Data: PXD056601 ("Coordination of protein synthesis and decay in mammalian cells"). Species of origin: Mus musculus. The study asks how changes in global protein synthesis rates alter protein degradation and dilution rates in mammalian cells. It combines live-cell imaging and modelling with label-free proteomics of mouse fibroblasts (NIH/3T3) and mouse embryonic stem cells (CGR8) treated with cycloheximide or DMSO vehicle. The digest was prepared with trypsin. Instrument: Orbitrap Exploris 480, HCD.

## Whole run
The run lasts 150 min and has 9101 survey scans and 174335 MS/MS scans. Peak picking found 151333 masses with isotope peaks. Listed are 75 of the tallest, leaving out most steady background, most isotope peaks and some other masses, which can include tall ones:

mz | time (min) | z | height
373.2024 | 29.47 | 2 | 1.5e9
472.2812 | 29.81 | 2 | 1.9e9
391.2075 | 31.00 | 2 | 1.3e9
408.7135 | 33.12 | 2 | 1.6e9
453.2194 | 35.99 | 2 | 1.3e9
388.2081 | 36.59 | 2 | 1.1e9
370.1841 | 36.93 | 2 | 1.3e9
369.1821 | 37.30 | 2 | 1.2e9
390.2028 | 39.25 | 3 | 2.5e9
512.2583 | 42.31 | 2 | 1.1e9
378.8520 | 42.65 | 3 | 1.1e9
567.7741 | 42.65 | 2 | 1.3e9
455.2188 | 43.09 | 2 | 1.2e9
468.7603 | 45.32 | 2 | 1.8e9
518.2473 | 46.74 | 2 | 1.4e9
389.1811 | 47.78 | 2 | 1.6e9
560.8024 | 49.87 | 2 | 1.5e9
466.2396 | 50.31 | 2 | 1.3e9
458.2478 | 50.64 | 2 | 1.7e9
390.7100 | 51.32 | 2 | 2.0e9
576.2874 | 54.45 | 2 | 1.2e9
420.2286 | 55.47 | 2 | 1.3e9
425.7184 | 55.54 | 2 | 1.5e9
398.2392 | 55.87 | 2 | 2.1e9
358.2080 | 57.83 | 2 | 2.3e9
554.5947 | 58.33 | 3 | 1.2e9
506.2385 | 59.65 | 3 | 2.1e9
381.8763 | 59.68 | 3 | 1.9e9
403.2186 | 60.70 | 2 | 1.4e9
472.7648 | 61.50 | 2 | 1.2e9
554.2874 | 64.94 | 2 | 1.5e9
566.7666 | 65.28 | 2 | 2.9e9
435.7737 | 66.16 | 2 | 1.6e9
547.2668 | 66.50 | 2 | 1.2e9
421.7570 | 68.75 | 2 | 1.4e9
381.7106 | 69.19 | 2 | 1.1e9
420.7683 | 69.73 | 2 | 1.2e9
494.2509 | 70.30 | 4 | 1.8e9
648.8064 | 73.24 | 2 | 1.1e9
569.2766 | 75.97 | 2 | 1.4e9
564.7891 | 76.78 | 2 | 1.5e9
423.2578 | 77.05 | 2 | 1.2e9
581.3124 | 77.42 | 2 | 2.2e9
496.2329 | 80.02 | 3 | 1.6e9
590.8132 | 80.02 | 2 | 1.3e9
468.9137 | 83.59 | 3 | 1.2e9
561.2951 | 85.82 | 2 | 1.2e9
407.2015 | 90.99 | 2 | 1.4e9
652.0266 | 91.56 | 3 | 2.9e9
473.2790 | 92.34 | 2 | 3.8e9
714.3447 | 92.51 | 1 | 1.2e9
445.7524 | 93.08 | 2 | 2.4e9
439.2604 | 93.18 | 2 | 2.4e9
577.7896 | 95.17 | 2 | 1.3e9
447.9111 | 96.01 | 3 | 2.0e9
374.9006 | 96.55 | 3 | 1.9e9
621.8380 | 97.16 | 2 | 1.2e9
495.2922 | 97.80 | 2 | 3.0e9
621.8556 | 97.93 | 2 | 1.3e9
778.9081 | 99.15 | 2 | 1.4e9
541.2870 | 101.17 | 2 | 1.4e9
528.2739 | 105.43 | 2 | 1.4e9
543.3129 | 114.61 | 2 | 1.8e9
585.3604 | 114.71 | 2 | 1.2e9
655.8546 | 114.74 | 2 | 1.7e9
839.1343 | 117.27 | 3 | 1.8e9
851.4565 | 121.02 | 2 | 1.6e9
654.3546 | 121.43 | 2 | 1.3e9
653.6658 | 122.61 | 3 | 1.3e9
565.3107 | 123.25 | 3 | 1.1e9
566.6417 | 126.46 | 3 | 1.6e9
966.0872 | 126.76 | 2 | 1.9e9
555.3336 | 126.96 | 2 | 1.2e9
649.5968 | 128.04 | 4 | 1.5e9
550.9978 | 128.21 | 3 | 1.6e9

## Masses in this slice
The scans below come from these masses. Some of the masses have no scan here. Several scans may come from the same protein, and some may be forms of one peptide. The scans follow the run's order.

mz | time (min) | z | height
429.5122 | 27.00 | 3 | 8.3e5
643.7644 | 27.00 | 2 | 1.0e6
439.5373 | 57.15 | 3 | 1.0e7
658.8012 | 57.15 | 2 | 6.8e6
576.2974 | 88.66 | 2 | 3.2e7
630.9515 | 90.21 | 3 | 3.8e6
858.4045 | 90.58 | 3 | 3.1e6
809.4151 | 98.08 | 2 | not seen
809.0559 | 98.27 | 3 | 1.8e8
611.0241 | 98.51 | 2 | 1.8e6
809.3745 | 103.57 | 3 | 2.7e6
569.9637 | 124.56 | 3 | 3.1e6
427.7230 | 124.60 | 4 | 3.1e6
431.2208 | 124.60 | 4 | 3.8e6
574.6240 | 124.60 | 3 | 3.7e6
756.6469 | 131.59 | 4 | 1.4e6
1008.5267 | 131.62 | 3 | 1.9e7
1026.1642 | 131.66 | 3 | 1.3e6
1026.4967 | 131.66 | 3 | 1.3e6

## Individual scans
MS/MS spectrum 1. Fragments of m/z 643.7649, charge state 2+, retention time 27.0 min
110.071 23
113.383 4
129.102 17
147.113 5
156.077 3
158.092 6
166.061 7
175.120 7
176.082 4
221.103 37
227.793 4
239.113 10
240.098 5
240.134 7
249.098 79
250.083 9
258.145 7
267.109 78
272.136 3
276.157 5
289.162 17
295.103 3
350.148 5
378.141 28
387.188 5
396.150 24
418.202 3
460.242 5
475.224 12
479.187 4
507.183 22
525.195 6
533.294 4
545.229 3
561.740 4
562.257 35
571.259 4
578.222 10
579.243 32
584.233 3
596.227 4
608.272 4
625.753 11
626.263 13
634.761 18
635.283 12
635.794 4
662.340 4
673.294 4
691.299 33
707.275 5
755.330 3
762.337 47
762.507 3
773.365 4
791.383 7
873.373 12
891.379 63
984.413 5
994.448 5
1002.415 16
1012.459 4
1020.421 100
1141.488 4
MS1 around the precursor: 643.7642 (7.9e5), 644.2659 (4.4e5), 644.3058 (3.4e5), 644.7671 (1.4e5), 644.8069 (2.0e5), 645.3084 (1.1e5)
Best hit: EHEEAESGEGGR (confidence 99%)
Ions assigned: 175.12 -> y(1); 289.16 -> y(3); 418.20 -> y(4); 475.22 -> y(5); 562.26 -> y(6); 691.30 -> y(7); 762.34 -> y(8); 891.38 -> y(9); 1020.42 -> y(10); 579.24 -> y(11)²⁺; 267.11 -> b(2); 396.15 -> b(3); 525.20 -> b(4); 596.23 -> b(5); 158.09 -> y(1)-NH3; 272.14 -> y(3)-NH3; 545.23 -> y(6)-NH3; 673.29 -> y(7)-H2O; 873.37 -> y(9)-H2O; 1002.42 -> y(10)-H2O; 249.10 -> b(2)-H2O; 378.14 -> b(3)-H2O; 507.18 -> b(4)-H2O; 578.22 -> b(5)-H2O; 239.11 -> a(2); 634.76 -> precursor-H2O²⁺; 110.07 -> imm(H)

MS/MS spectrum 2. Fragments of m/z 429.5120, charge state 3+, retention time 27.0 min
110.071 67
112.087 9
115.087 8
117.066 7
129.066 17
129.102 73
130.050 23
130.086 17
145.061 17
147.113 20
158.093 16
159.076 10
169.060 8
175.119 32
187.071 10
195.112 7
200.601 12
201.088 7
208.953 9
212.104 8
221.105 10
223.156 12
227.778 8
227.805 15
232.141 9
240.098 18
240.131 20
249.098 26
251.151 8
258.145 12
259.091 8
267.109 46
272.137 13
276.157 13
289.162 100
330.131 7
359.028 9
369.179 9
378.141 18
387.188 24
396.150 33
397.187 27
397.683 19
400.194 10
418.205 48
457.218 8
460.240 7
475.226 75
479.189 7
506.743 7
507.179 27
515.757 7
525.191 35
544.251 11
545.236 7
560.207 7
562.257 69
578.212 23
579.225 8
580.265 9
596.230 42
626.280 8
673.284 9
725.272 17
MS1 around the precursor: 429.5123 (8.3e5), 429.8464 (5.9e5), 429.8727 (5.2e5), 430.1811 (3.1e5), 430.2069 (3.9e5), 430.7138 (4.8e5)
Same neutral mass as scan 1, in a different charge state and at about the same time. Recurring here: that scan's b(3), b(4), b(5), y(1), y(3), y(4), y(5) and y(6).
Best hit: EHEEAESGEGGR (confidence 99%)
Ions assigned: 175.12 -> y(1); 232.14 -> y(2); 289.16 -> y(3); 418.21 -> y(4); 475.23 -> y(5); 562.26 -> y(6); 267.11 -> b(2); 396.15 -> b(3); 525.19 -> b(4); 596.23 -> b(5); 725.27 -> b(6); 158.09 -> y(1)-NH3; 272.14 -> y(3)-NH3; 400.19 -> y(4)-H2O; 200.60 -> y(4)-H2O²⁺; 457.22 -> y(5)-H2O; 544.25 -> y(6)-H2O; 545.24 -> y(6)-NH3; 673.28 -> y(7)-H2O; 249.10 -> b(2)-H2O; 378.14 -> b(3)-H2O; 507.18 -> b(4)-H2O; 117.07 -> SG-CO internal; 145.06 -> SG internal; 159.08 -> GE-CO internal; 169.06 -> GE-H2O internal; 187.07 -> GE internal; 201.09 -> EA internal; 259.09 -> EE internal; 330.13 -> EEA internal; 110.07 -> imm(H); 112.09 -> imm(R-NH3)

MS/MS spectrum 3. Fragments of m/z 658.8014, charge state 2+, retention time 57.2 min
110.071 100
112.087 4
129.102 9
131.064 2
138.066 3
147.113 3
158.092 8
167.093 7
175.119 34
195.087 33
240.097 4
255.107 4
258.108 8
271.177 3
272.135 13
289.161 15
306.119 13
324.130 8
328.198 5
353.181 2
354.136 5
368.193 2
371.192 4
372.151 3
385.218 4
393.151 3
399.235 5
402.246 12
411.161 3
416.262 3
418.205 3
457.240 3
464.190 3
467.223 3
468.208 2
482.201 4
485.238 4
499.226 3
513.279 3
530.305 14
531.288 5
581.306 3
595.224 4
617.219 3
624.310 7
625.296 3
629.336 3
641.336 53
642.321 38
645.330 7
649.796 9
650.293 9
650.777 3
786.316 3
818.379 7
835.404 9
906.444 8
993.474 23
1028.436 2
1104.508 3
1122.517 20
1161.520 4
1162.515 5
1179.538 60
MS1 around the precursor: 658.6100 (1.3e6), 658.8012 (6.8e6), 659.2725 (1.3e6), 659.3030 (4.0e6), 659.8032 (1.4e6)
Best hit: HGESAW(+3.99)NLENR (confidence 90%)
Ions assigned: 175.12 -> y(1); 289.16 -> y(2); 418.21 -> y(3); 531.29 -> y(4); 645.33 -> y(5); 835.40 -> y(6); 906.44 -> y(7); 993.47 -> y(8); 1122.52 -> y(9); 1179.54 -> y(10); 195.09 -> b(2); 324.13 -> b(3); 411.16 -> b(4); 482.20 -> b(5); 786.32 -> b(7); 1028.44 -> b(9); 158.09 -> y(1)-NH3; 272.14 -> y(2)-NH3; 513.28 -> y(4)-H2O; 818.38 -> y(6)-NH3; 1104.51 -> y(9)-H2O; 1161.52 -> y(10)-H2O; 1162.52 -> y(10)-NH3; 306.12 -> b(3)-H2O; 393.15 -> b(4)-H2O; 464.19 -> b(5)-H2O; 167.09 -> a(2); 649.80 -> precursor-H2O²⁺; 650.29 -> precursor-NH3²⁺; 110.07 -> imm(H); 112.09 -> imm(R-NH3)

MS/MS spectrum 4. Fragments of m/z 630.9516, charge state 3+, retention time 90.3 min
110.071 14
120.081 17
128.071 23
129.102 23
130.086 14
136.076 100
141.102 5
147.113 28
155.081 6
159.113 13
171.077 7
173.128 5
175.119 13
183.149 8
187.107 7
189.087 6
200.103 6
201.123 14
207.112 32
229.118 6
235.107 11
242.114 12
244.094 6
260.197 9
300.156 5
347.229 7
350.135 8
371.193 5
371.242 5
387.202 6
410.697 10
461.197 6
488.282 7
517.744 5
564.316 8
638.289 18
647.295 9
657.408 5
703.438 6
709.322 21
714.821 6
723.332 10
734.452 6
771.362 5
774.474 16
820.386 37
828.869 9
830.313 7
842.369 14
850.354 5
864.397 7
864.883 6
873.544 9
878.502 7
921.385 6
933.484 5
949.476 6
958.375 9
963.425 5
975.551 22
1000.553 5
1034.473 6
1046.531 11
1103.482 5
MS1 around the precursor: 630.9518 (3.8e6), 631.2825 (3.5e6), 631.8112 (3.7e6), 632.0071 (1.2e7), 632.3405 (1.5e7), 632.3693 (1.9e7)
Best hit: YADLTEDQLPSC(+57.02)ESLK and a sodium ion in place of a proton (+21.982 Da), position not fixed by the fragments (confidence 90%)
Ions assigned: 147.11 -> y(1); 260.20 -> y(2); 347.23 -> y(3); 723.33 -> y(6); 820.39 -> y(7); 410.70 -> y(7)²⁺; 933.48 -> y(8); 714.82 -> y(12)²⁺; 771.36 -> y(13)²⁺; 828.87 -> y(14)²⁺; 864.40 -> y(15)²⁺; 235.11 -> b(2); 350.14 -> b(3); 830.31 -> b(7); 958.38 -> b(8); 129.10 -> y(1)-H2O; 130.09 -> y(1)-NH3; 207.11 -> a(2); 173.13 -> SL-CO internal; 201.12 -> SL internal; 229.12 -> DL internal; 300.16 -> ADL internal; 136.08 -> imm(Y)

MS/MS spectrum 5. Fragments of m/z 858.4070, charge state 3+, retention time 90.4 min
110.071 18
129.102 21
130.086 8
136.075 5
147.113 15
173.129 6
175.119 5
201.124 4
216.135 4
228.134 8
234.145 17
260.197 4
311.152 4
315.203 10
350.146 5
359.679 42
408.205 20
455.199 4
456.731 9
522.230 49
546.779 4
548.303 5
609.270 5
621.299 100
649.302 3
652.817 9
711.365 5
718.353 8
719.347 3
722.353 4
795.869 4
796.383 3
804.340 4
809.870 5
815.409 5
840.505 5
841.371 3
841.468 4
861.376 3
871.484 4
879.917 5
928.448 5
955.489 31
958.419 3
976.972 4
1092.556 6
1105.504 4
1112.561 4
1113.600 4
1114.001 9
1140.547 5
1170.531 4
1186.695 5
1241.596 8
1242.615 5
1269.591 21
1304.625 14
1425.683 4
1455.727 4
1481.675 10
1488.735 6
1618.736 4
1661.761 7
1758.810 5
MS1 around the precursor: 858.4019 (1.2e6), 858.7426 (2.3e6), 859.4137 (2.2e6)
Best hit: RSYDVPPPPMEPDHPFYSNISK (confidence 99%)
Ions assigned: 147.11 -> y(1); 234.15 -> y(2); 548.30 -> y(5); 711.37 -> y(6); 955.49 -> y(8); 1092.56 -> y(9); 546.78 -> y(9)²⁺; 1304.63 -> y(11); 652.82 -> y(11)²⁺; 1661.76 -> y(14); 1758.81 -> y(15); 879.92 -> y(15)²⁺; 928.45 -> y(16)²⁺; 976.97 -> y(17)²⁺; 522.23 -> b(4); 621.30 -> b(5); 311.15 -> b(5)²⁺; 718.35 -> b(6); 359.68 -> b(6)²⁺; 815.41 -> b(7); 408.21 -> b(7)²⁺; 456.73 -> b(8)²⁺; 1140.55 -> b(10); 1269.59 -> b(11); 1481.68 -> b(13); 1618.74 -> b(14); 809.87 -> b(14)²⁺; 1114.00 -> b(19)²⁺; 1170.53 -> b(20)²⁺; 129.10 -> y(1)-H2O; 130.09 -> y(1)-NH3; 216.14 -> y(2)-H2O; 1112.56 -> a(10); 1241.60 -> a(11); 173.13 -> IS-CO internal; 201.12 -> IS internal; 228.13 -> NI internal; 350.15 -> PDH internal; 609.27 -> PFYSN internal; 649.30 -> PPPPME internal; 722.35 -> PFYSNI internal; 110.07 -> imm(H); 136.08 -> imm(Y)

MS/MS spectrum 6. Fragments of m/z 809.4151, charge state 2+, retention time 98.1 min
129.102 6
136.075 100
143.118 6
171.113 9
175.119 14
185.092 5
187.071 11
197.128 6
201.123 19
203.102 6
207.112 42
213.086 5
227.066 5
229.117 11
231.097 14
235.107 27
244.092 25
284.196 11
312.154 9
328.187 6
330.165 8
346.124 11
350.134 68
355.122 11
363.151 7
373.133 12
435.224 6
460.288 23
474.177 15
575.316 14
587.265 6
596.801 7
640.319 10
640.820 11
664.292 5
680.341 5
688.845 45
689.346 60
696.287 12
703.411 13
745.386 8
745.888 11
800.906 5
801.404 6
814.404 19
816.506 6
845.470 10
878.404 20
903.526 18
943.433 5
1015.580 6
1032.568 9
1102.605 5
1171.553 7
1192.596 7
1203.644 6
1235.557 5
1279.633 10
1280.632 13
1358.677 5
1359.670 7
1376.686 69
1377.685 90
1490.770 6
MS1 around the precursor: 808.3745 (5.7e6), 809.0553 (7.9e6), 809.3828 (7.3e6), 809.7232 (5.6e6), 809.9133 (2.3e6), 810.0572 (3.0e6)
Best hit: QLPSC(+57.02)ESLKDTIAR (confidence 99%)
Ions assigned: 175.12 -> y(1); 460.29 -> y(4); 575.32 -> y(5); 703.41 -> y(6); 903.53 -> y(8); 1032.57 -> y(9); 1192.60 -> y(10); 596.80 -> y(10)²⁺; 1279.63 -> y(11); 640.32 -> y(11)²⁺; 1376.69 -> y(12); 688.85 -> y(12)²⁺; 745.39 -> y(13)²⁺; 1358.68 -> y(12)-H2O; 1359.67 -> y(12)-NH3; 800.91 -> precursor-NH3²⁺; 312.15 -> ESL-H2O internal; 330.17 -> ESL internal; 640.82 -> y(11)²⁺ 13C; 689.35 -> y(12)²⁺ 13C; 745.89 -> y(13)²⁺ 13C; 801.40 -> precursor-NH3²⁺ 13C; 1280.63 -> y(11) 13C; 1377.69 -> y(12) 13C

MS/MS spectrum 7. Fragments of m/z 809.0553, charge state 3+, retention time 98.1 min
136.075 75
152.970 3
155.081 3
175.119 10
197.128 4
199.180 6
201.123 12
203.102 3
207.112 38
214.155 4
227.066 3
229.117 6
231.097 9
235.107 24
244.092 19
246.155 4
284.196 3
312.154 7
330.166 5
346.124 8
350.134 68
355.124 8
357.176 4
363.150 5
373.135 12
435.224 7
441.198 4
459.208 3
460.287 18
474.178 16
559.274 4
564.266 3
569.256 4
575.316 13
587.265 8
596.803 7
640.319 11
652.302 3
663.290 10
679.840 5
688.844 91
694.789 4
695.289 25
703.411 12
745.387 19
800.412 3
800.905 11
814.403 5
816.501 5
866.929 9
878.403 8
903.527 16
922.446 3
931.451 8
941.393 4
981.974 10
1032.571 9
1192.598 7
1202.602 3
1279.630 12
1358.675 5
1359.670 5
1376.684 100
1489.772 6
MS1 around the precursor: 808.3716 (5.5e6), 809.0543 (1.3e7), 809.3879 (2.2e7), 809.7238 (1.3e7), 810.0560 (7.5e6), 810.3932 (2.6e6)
Against scan 6, the neutral mass is about 807.33 Da heavier. Recurring here: scan 6's y(9), y(10), y(10)²⁺, y(11), y(11)²⁺, y(12), y(12)²⁺ and y(13)²⁺.
Best hit: YADLTEDQLPSC(+57.02)ESLKDTIAR (confidence 99%)
Ions assigned: 175.12 -> y(1); 246.16 -> y(2); 460.29 -> y(4); 575.32 -> y(5); 703.41 -> y(6); 816.50 -> y(7); 903.53 -> y(8); 1032.57 -> y(9); 1192.60 -> y(10); 596.80 -> y(10)²⁺; 1279.63 -> y(11); 640.32 -> y(11)²⁺; 1376.68 -> y(12); 688.84 -> y(12)²⁺; 1489.77 -> y(13); 745.39 -> y(13)²⁺; 866.93 -> y(15)²⁺; 931.45 -> y(16)²⁺; 981.97 -> y(17)²⁺; 235.11 -> b(2); 350.13 -> b(3); 564.27 -> b(5); 1358.68 -> y(12)-H2O; 679.84 -> y(12)-H2O²⁺; 800.41 -> y(14)-H2O²⁺; 800.91 -> y(14)-NH3²⁺; 922.45 -> y(16)-H2O²⁺; 207.11 -> a(2); 201.12 -> SL internal; 203.10 -> TE-CO internal; 229.12 -> DL internal; 231.10 -> TE internal; 244.09 -> DQ internal; 312.15 -> DLT-H2O internal; 330.17 -> DLT internal; 346.12 -> TED internal; 355.12 -> EDQ-H2O internal; 357.18 -> DQL internal; 373.14 -> EDQ internal; 459.21 -> DLTE internal; 136.08 -> imm(Y); 1359.67 -> y(12)-H2O 13C

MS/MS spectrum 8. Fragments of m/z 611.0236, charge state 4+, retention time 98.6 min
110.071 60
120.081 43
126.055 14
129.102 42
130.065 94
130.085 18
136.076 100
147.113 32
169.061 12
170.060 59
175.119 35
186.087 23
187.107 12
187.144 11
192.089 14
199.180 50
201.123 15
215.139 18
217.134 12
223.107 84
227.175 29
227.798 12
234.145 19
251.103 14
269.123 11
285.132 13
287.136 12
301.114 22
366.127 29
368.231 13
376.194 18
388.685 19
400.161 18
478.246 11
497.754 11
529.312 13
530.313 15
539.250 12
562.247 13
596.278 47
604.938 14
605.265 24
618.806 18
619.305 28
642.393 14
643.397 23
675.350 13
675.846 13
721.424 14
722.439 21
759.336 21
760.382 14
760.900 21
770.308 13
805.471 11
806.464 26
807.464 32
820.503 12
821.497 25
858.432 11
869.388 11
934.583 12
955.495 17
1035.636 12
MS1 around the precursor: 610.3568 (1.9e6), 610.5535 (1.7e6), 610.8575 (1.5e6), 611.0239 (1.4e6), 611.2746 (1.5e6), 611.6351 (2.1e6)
Best hit: SYDVPPPPMEPDHPFYSNISK with an aluminium ion in place of three protons (+23.958 Da) (unlocalised) (confidence 40%)
Ions assigned: 147.11 -> y(1); 234.15 -> y(2); 858.43 -> y(7); 955.50 -> y(8); 478.25 -> y(8)²⁺; 251.10 -> b(2); 366.13 -> b(3); 562.25 -> b(5); 129.10 -> y(1)-H2O; 130.09 -> y(1)-NH3; 223.11 -> a(2); 110.07 -> imm(H); 120.08 -> imm(F); 136.08 -> imm(Y)

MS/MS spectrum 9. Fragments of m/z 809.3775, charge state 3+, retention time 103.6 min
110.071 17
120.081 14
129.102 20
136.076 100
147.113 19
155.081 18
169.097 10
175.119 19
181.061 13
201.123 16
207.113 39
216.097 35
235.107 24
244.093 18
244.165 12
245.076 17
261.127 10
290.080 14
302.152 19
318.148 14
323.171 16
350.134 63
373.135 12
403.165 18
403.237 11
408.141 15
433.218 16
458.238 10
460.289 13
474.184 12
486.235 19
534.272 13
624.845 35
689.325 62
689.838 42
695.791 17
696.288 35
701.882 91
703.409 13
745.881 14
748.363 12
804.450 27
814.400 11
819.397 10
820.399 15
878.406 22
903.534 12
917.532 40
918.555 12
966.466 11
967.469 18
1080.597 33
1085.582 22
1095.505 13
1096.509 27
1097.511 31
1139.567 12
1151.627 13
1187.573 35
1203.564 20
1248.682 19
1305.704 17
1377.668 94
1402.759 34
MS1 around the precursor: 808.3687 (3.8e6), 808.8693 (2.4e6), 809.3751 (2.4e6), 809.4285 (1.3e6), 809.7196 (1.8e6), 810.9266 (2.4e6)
Best hit: no peptide assigned

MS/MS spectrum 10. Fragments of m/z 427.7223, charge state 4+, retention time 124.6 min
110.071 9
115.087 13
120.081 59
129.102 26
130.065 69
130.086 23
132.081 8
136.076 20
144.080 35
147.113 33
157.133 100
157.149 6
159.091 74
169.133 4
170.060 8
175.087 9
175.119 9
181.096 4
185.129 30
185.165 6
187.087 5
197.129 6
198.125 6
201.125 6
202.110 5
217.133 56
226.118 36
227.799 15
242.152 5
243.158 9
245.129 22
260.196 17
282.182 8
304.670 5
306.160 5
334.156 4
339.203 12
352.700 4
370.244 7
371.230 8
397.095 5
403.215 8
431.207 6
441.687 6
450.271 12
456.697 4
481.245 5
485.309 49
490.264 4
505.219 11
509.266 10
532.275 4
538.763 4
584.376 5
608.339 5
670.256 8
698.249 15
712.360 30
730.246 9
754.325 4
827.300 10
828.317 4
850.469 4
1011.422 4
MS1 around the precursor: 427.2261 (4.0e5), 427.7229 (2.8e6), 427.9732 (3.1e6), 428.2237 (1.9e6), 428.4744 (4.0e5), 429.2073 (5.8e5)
Best hit: ALPFWNEEIVPQIK with an aluminium ion in place of three protons (+23.958 Da) (unlocalised) (confidence 90%)
Ions assigned: 147.11 -> y(1); 260.20 -> y(2); 485.31 -> y(4); 243.16 -> y(4)²⁺; 584.38 -> y(5); 850.47 -> y(7); 490.26 -> y(8)²⁺; 185.13 -> b(2); 282.18 -> b(3); 1011.42 -> b(8); 129.10 -> y(1)-H2O; 130.09 -> y(1)-NH3; 370.24 -> y(3)-H2O; 371.23 -> y(3)-NH3; 481.25 -> y(8)-H2O²⁺; 538.76 -> y(9)-NH3²⁺; 157.13 -> a(2); 169.13 -> VP-CO internal; 197.13 -> VP internal; 198.13 -> PQ-CO internal; 217.13 -> PF-CO internal; 226.12 -> PQ internal; 242.15 -> QI internal; 245.13 -> PF internal; 306.16 -> FW-CO internal; 334.16 -> FW internal; 339.20 -> PQI internal; 397.10 -> NEE(+23.96) internal; 431.21 -> PFW internal; 827.30 -> PFWNEE(+23.96) internal; 120.08 -> imm(F); 159.09 -> imm(W)

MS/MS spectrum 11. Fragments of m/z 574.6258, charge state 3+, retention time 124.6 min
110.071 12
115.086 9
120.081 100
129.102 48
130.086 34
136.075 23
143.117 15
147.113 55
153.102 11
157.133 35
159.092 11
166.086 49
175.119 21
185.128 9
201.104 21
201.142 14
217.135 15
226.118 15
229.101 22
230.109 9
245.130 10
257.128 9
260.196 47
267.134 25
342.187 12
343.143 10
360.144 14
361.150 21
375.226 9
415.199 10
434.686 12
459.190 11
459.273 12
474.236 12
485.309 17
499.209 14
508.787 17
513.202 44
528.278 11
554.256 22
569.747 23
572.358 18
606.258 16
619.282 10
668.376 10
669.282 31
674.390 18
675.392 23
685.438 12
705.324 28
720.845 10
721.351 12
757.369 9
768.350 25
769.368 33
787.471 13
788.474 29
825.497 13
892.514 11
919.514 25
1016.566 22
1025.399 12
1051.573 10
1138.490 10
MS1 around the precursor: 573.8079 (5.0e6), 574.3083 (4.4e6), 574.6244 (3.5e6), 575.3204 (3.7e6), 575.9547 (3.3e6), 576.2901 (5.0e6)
Against scan 10, the neutral mass is about 14.00 Da heavier. Shared peaks include that scan's b(2), y(1), y(2) and y(4). Moved by the same mass: scan 10's b(8) to 1025.40.
Best hit: ALPFWNEEIVPQIK plus a potassium ion in place of a proton (+37.956 Da), site not determined (confidence 90%)
Ions assigned: 147.11 -> y(1); 260.20 -> y(2); 485.31 -> y(4); 720.85 -> y(11)²⁺; 769.37 -> y(12)²⁺; 185.13 -> b(2); 1025.40 -> b(8); 1138.49 -> b(9); 129.10 -> y(1)-H2O; 130.09 -> y(1)-NH3; 157.13 -> a(2); 120.08 -> imm(F); 159.09 -> imm(W); 721.35 -> y(11)²⁺ 13C

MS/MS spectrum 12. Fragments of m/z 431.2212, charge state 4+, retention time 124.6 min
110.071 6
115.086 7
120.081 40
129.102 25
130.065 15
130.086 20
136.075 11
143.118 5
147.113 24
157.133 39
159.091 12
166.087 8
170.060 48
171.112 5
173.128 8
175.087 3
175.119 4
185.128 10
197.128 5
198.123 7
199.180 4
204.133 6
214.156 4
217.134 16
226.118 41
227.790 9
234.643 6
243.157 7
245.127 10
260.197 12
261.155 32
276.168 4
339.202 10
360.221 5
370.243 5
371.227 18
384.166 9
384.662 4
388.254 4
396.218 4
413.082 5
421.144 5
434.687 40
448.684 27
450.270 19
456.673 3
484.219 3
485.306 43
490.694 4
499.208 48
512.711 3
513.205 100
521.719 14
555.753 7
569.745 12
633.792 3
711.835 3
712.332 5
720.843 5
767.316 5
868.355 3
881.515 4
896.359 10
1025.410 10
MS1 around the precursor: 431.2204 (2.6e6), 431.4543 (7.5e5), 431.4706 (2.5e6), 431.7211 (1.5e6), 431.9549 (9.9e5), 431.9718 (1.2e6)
The same neutral mass as scan 11, in a different charge state and at about the same time. The peaks in common include that scan's b(2), b(8), y(1), y(2), y(4) and y(11)²⁺.
Best hit: ALPFWNEEIVPQIK plus a potassium ion in place of a proton (+37.956 Da), site not determined (confidence 90%)
Ions assigned: 147.11 -> y(1); 260.20 -> y(2); 388.25 -> y(3); 485.31 -> y(4); 243.16 -> y(4)²⁺; 720.84 -> y(11)²⁺; 185.13 -> b(2); 896.36 -> b(7); 1025.41 -> b(8); 129.10 -> y(1)-H2O; 130.09 -> y(1)-NH3; 370.24 -> y(3)-H2O; 371.23 -> y(3)-NH3; 234.64 -> y(4)-NH3²⁺; 711.84 -> y(11)-H2O²⁺; 157.13 -> a(2); 339.20 -> PQI internal; 120.08 -> imm(F); 159.09 -> imm(W); 712.33 -> y(11)-H2O²⁺ 13C

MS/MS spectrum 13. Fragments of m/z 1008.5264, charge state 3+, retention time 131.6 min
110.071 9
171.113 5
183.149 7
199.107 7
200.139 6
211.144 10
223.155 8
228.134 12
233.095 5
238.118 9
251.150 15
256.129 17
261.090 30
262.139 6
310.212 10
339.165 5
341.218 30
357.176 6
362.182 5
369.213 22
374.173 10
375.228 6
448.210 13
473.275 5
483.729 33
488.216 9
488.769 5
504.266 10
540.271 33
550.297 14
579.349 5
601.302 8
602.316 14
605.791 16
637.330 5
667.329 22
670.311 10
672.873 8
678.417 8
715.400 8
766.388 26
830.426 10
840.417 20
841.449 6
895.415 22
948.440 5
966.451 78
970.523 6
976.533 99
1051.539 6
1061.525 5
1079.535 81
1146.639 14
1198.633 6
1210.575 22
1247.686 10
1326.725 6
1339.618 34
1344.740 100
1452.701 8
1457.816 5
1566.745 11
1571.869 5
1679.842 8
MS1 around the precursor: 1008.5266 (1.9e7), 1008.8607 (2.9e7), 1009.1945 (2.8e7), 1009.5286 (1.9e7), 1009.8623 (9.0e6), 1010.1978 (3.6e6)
Best hit: HLEGLSEEAIMELNLPTGIPIVYELDK (confidence 99%)
Ions assigned: 262.14 -> y(2); 375.23 -> y(3); 504.27 -> y(4); 667.33 -> y(5); 976.53 -> y(8); 488.77 -> y(8)²⁺; 1146.64 -> y(10); 1247.69 -> y(11); 1344.74 -> y(12); 672.87 -> y(12)²⁺; 1457.82 -> y(13); 1571.87 -> y(14); 251.15 -> b(2); 550.30 -> b(5); 637.33 -> b(6); 895.42 -> b(8); 448.21 -> b(8)²⁺; 966.45 -> b(9); 483.73 -> b(9)²⁺; 1079.54 -> b(10); 540.27 -> b(10)²⁺; 1210.58 -> b(11); 605.79 -> b(11)²⁺; 1339.62 -> b(12); 670.31 -> b(12)²⁺; 1452.70 -> b(13); 1566.75 -> b(14); 1679.84 -> b(15); 840.42 -> b(15)²⁺; 1326.73 -> y(12)-H2O; 362.18 -> b(3)-H2O; 948.44 -> b(9)-H2O; 1061.53 -> b(10)-H2O; 223.16 -> a(2); 1051.54 -> a(10); 171.11 -> GL internal; 183.15 -> LP-CO internal; 199.11 -> PT internal; 200.14 -> LN-CO internal; 211.14 -> LP internal; 228.13 -> LN internal; 233.10 -> ME-CO internal; 238.12 -> PTG-H2O internal; 256.13 -> PTG internal; 261.09 -> ME internal; 310.21 -> PIV internal; 339.17 -> ELN-H2O internal; 341.22 -> LNL internal; 357.18 -> ELN internal; 369.21 -> LPTG internal; 374.17 -> IME internal; 473.28 -> PIVY internal; 488.22 -> MELN internal; 579.35 -> PTGIPI internal; 602.32 -> PIVYE internal; 715.40 -> PIVYEL internal; 110.07 -> imm(H)

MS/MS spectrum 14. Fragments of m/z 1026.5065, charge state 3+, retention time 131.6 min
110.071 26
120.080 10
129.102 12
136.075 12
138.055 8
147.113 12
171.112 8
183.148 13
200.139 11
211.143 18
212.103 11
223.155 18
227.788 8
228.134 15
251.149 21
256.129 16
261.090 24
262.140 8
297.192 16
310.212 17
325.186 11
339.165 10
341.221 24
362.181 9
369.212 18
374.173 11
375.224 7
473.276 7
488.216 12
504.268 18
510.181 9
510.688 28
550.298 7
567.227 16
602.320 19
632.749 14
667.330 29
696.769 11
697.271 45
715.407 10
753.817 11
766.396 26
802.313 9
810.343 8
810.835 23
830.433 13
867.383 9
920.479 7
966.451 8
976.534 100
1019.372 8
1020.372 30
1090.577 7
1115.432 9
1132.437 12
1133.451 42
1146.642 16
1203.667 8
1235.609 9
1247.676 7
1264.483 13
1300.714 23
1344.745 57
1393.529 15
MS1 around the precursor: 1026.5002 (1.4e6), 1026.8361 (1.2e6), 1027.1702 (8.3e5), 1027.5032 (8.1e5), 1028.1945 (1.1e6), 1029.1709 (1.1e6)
Compared with scan 13, the neutral mass is about 53.94 Da heavier. The peaks in common include scan 13's y(2), y(3), y(4), y(5), y(8), y(10), y(11) and y(12). Shifted by that mass, divided by the ion's charge: scan 13's b(12)²⁺ to 697.27, b(15)²⁺ to 867.38.
Best hit: HLEGLSEEAIM(+15.99)ELNLPTGIPIVYELDK, carrying a calcium ion in place of two protons (+37.947 Da) at an undetermined site (confidence 90%)
Ions assigned: 147.11 -> y(1); 262.14 -> y(2); 375.22 -> y(3); 504.27 -> y(4); 667.33 -> y(5); 766.40 -> y(6); 976.53 -> y(8); 1146.64 -> y(10); 1247.68 -> y(11); 1344.75 -> y(12); 251.15 -> b(2); 550.30 -> b(5); 966.45 -> b(9); 697.27 -> b(12)²⁺; 753.82 -> b(13)²⁺; 810.84 -> b(14)²⁺; 867.38 -> b(15)²⁺; 129.10 -> y(1)-H2O; 362.18 -> b(3)-H2O; 223.16 -> a(2); 171.11 -> GL internal; 183.15 -> LP-CO internal; 200.14 -> LN-CO internal; 211.14 -> LP internal; 228.13 -> LN internal; 256.13 -> PTG internal; 310.21 -> PIV internal; 325.19 -> NLP internal; 369.21 -> LPTG internal; 473.28 -> PIVY internal; 602.32 -> PIVYE internal; 110.07 -> imm(H); 136.08 -> imm(Y)

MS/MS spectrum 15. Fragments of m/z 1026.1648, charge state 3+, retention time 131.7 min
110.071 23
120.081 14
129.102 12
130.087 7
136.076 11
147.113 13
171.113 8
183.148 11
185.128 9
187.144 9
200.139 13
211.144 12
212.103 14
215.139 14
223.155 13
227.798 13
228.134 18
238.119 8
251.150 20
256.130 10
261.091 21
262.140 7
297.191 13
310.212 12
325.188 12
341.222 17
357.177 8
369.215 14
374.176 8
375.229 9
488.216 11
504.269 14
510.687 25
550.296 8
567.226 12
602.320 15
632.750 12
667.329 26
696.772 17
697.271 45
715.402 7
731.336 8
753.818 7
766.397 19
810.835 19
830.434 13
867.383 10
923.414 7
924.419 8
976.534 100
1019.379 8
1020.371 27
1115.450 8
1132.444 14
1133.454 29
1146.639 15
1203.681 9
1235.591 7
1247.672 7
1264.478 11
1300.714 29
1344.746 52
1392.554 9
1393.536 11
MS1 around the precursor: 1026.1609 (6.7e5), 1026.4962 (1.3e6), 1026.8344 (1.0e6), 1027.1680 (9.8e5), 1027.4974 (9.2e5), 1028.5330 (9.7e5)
Relative to scan 13, the neutral mass is about 52.92 Da heavier. Recurring here: that scan's y(2), y(3), y(4), y(5), y(8), y(10), y(11) and y(12). Shifted by that mass, divided by the ion's charge: scan 13's b(9) to 1019.38, b(10) to 1132.44, b(12) to 1392.55, b(12)²⁺ to 696.77.
Best hit: HLEGLSEEAIMELNLPTGIPIVYELDK with an iron(III) ion in place of three protons (+52.911 Da) (unlocalised) (confidence 90%)
Ions assigned: 147.11 -> y(1); 262.14 -> y(2); 375.23 -> y(3); 504.27 -> y(4); 667.33 -> y(5); 766.40 -> y(6); 976.53 -> y(8); 1146.64 -> y(10); 1247.67 -> y(11); 1344.75 -> y(12); 251.15 -> b(2); 550.30 -> b(5); 1019.38 -> b(9); 1132.44 -> b(10); 1392.55 -> b(12); 696.77 -> b(12)²⁺; 129.10 -> y(1)-H2O; 130.09 -> y(1)-NH3; 223.16 -> a(2); 238.12 -> PTG-H2O internal; 256.13 -> PTG internal; 310.21 -> PIV internal; 325.19 -> NLP internal; 357.18 -> ELN internal; 369.22 -> LPTG internal; 374.18 -> IME internal; 488.22 -> MELN internal; 602.32 -> PIVYE internal; 715.40 -> PIVYEL internal; 110.07 -> imm(H); 136.08 -> imm(Y)

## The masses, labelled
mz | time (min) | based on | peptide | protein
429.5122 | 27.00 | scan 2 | EHEEAESGEGGR | Slc12a4
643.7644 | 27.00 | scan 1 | EHEEAESGEGGR | Slc12a4
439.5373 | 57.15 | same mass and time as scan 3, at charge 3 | HGESAW(+3.99)NLENR | Pgam1
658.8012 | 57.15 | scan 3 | HGESAW(+3.99)NLENR | Pgam1
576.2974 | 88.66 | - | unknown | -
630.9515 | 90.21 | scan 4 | YADLTEDQLPSC(+57.02)ESLK, carrying a sodium ion in place of a proton (+21.982 Da) at an undetermined site | Pgam1
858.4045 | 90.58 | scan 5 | RSYDVPPPPMEPDHPFYSNISK | Pgam1
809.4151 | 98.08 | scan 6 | QLPSC(+57.02)ESLKDTIAR | Pgam1
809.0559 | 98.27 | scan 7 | YADLTEDQLPSC(+57.02)ESLKDTIAR | Pgam1
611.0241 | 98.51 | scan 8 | SYDVPPPPMEPDHPFYSNISK plus an aluminium ion in place of three protons (+23.958 Da), site not determined (only a guess) | Pgam1, if the peptide is right
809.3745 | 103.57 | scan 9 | unknown | -
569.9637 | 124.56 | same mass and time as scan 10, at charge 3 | ALPFWNEEIVPQIK with an aluminium ion in place of three protons (+23.958 Da) (unlocalised) | Pgam1
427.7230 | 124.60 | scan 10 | ALPFWNEEIVPQIK and an aluminium ion in place of three protons (+23.958 Da), position not fixed by the fragments | Pgam1
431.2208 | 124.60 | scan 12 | ALPFWNEEIVPQIK and a potassium ion in place of a proton (+37.956 Da), position not fixed by the fragments | Pgam1
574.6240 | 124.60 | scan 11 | ALPFWNEEIVPQIK and a potassium ion in place of a proton (+37.956 Da), position not fixed by the fragments | Pgam1
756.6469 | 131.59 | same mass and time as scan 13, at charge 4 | HLEGLSEEAIMELNLPTGIPIVYELDK | Pgam1
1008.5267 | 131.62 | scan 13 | HLEGLSEEAIMELNLPTGIPIVYELDK | Pgam1
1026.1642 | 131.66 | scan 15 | HLEGLSEEAIMELNLPTGIPIVYELDK with an iron(III) ion in place of three protons (+52.911 Da) (unlocalised) | Pgam1
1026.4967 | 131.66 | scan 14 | HLEGLSEEAIM(+15.99)ELNLPTGIPIVYELDK with a calcium ion in place of two protons (+37.947 Da); the site is not settled | Pgam1

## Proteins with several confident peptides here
- Scans 3, 4, 5, 6, 7, 10, 11, 12, 13, 14 and 15: 7 peptides of Phosphoglycerate mutase 1 (Pgam1, Q9DBJ1). These scans cover residues 11-21, 117-138, 142-176 and 196-222 of its 254 residues. Scan 8 may belong here too.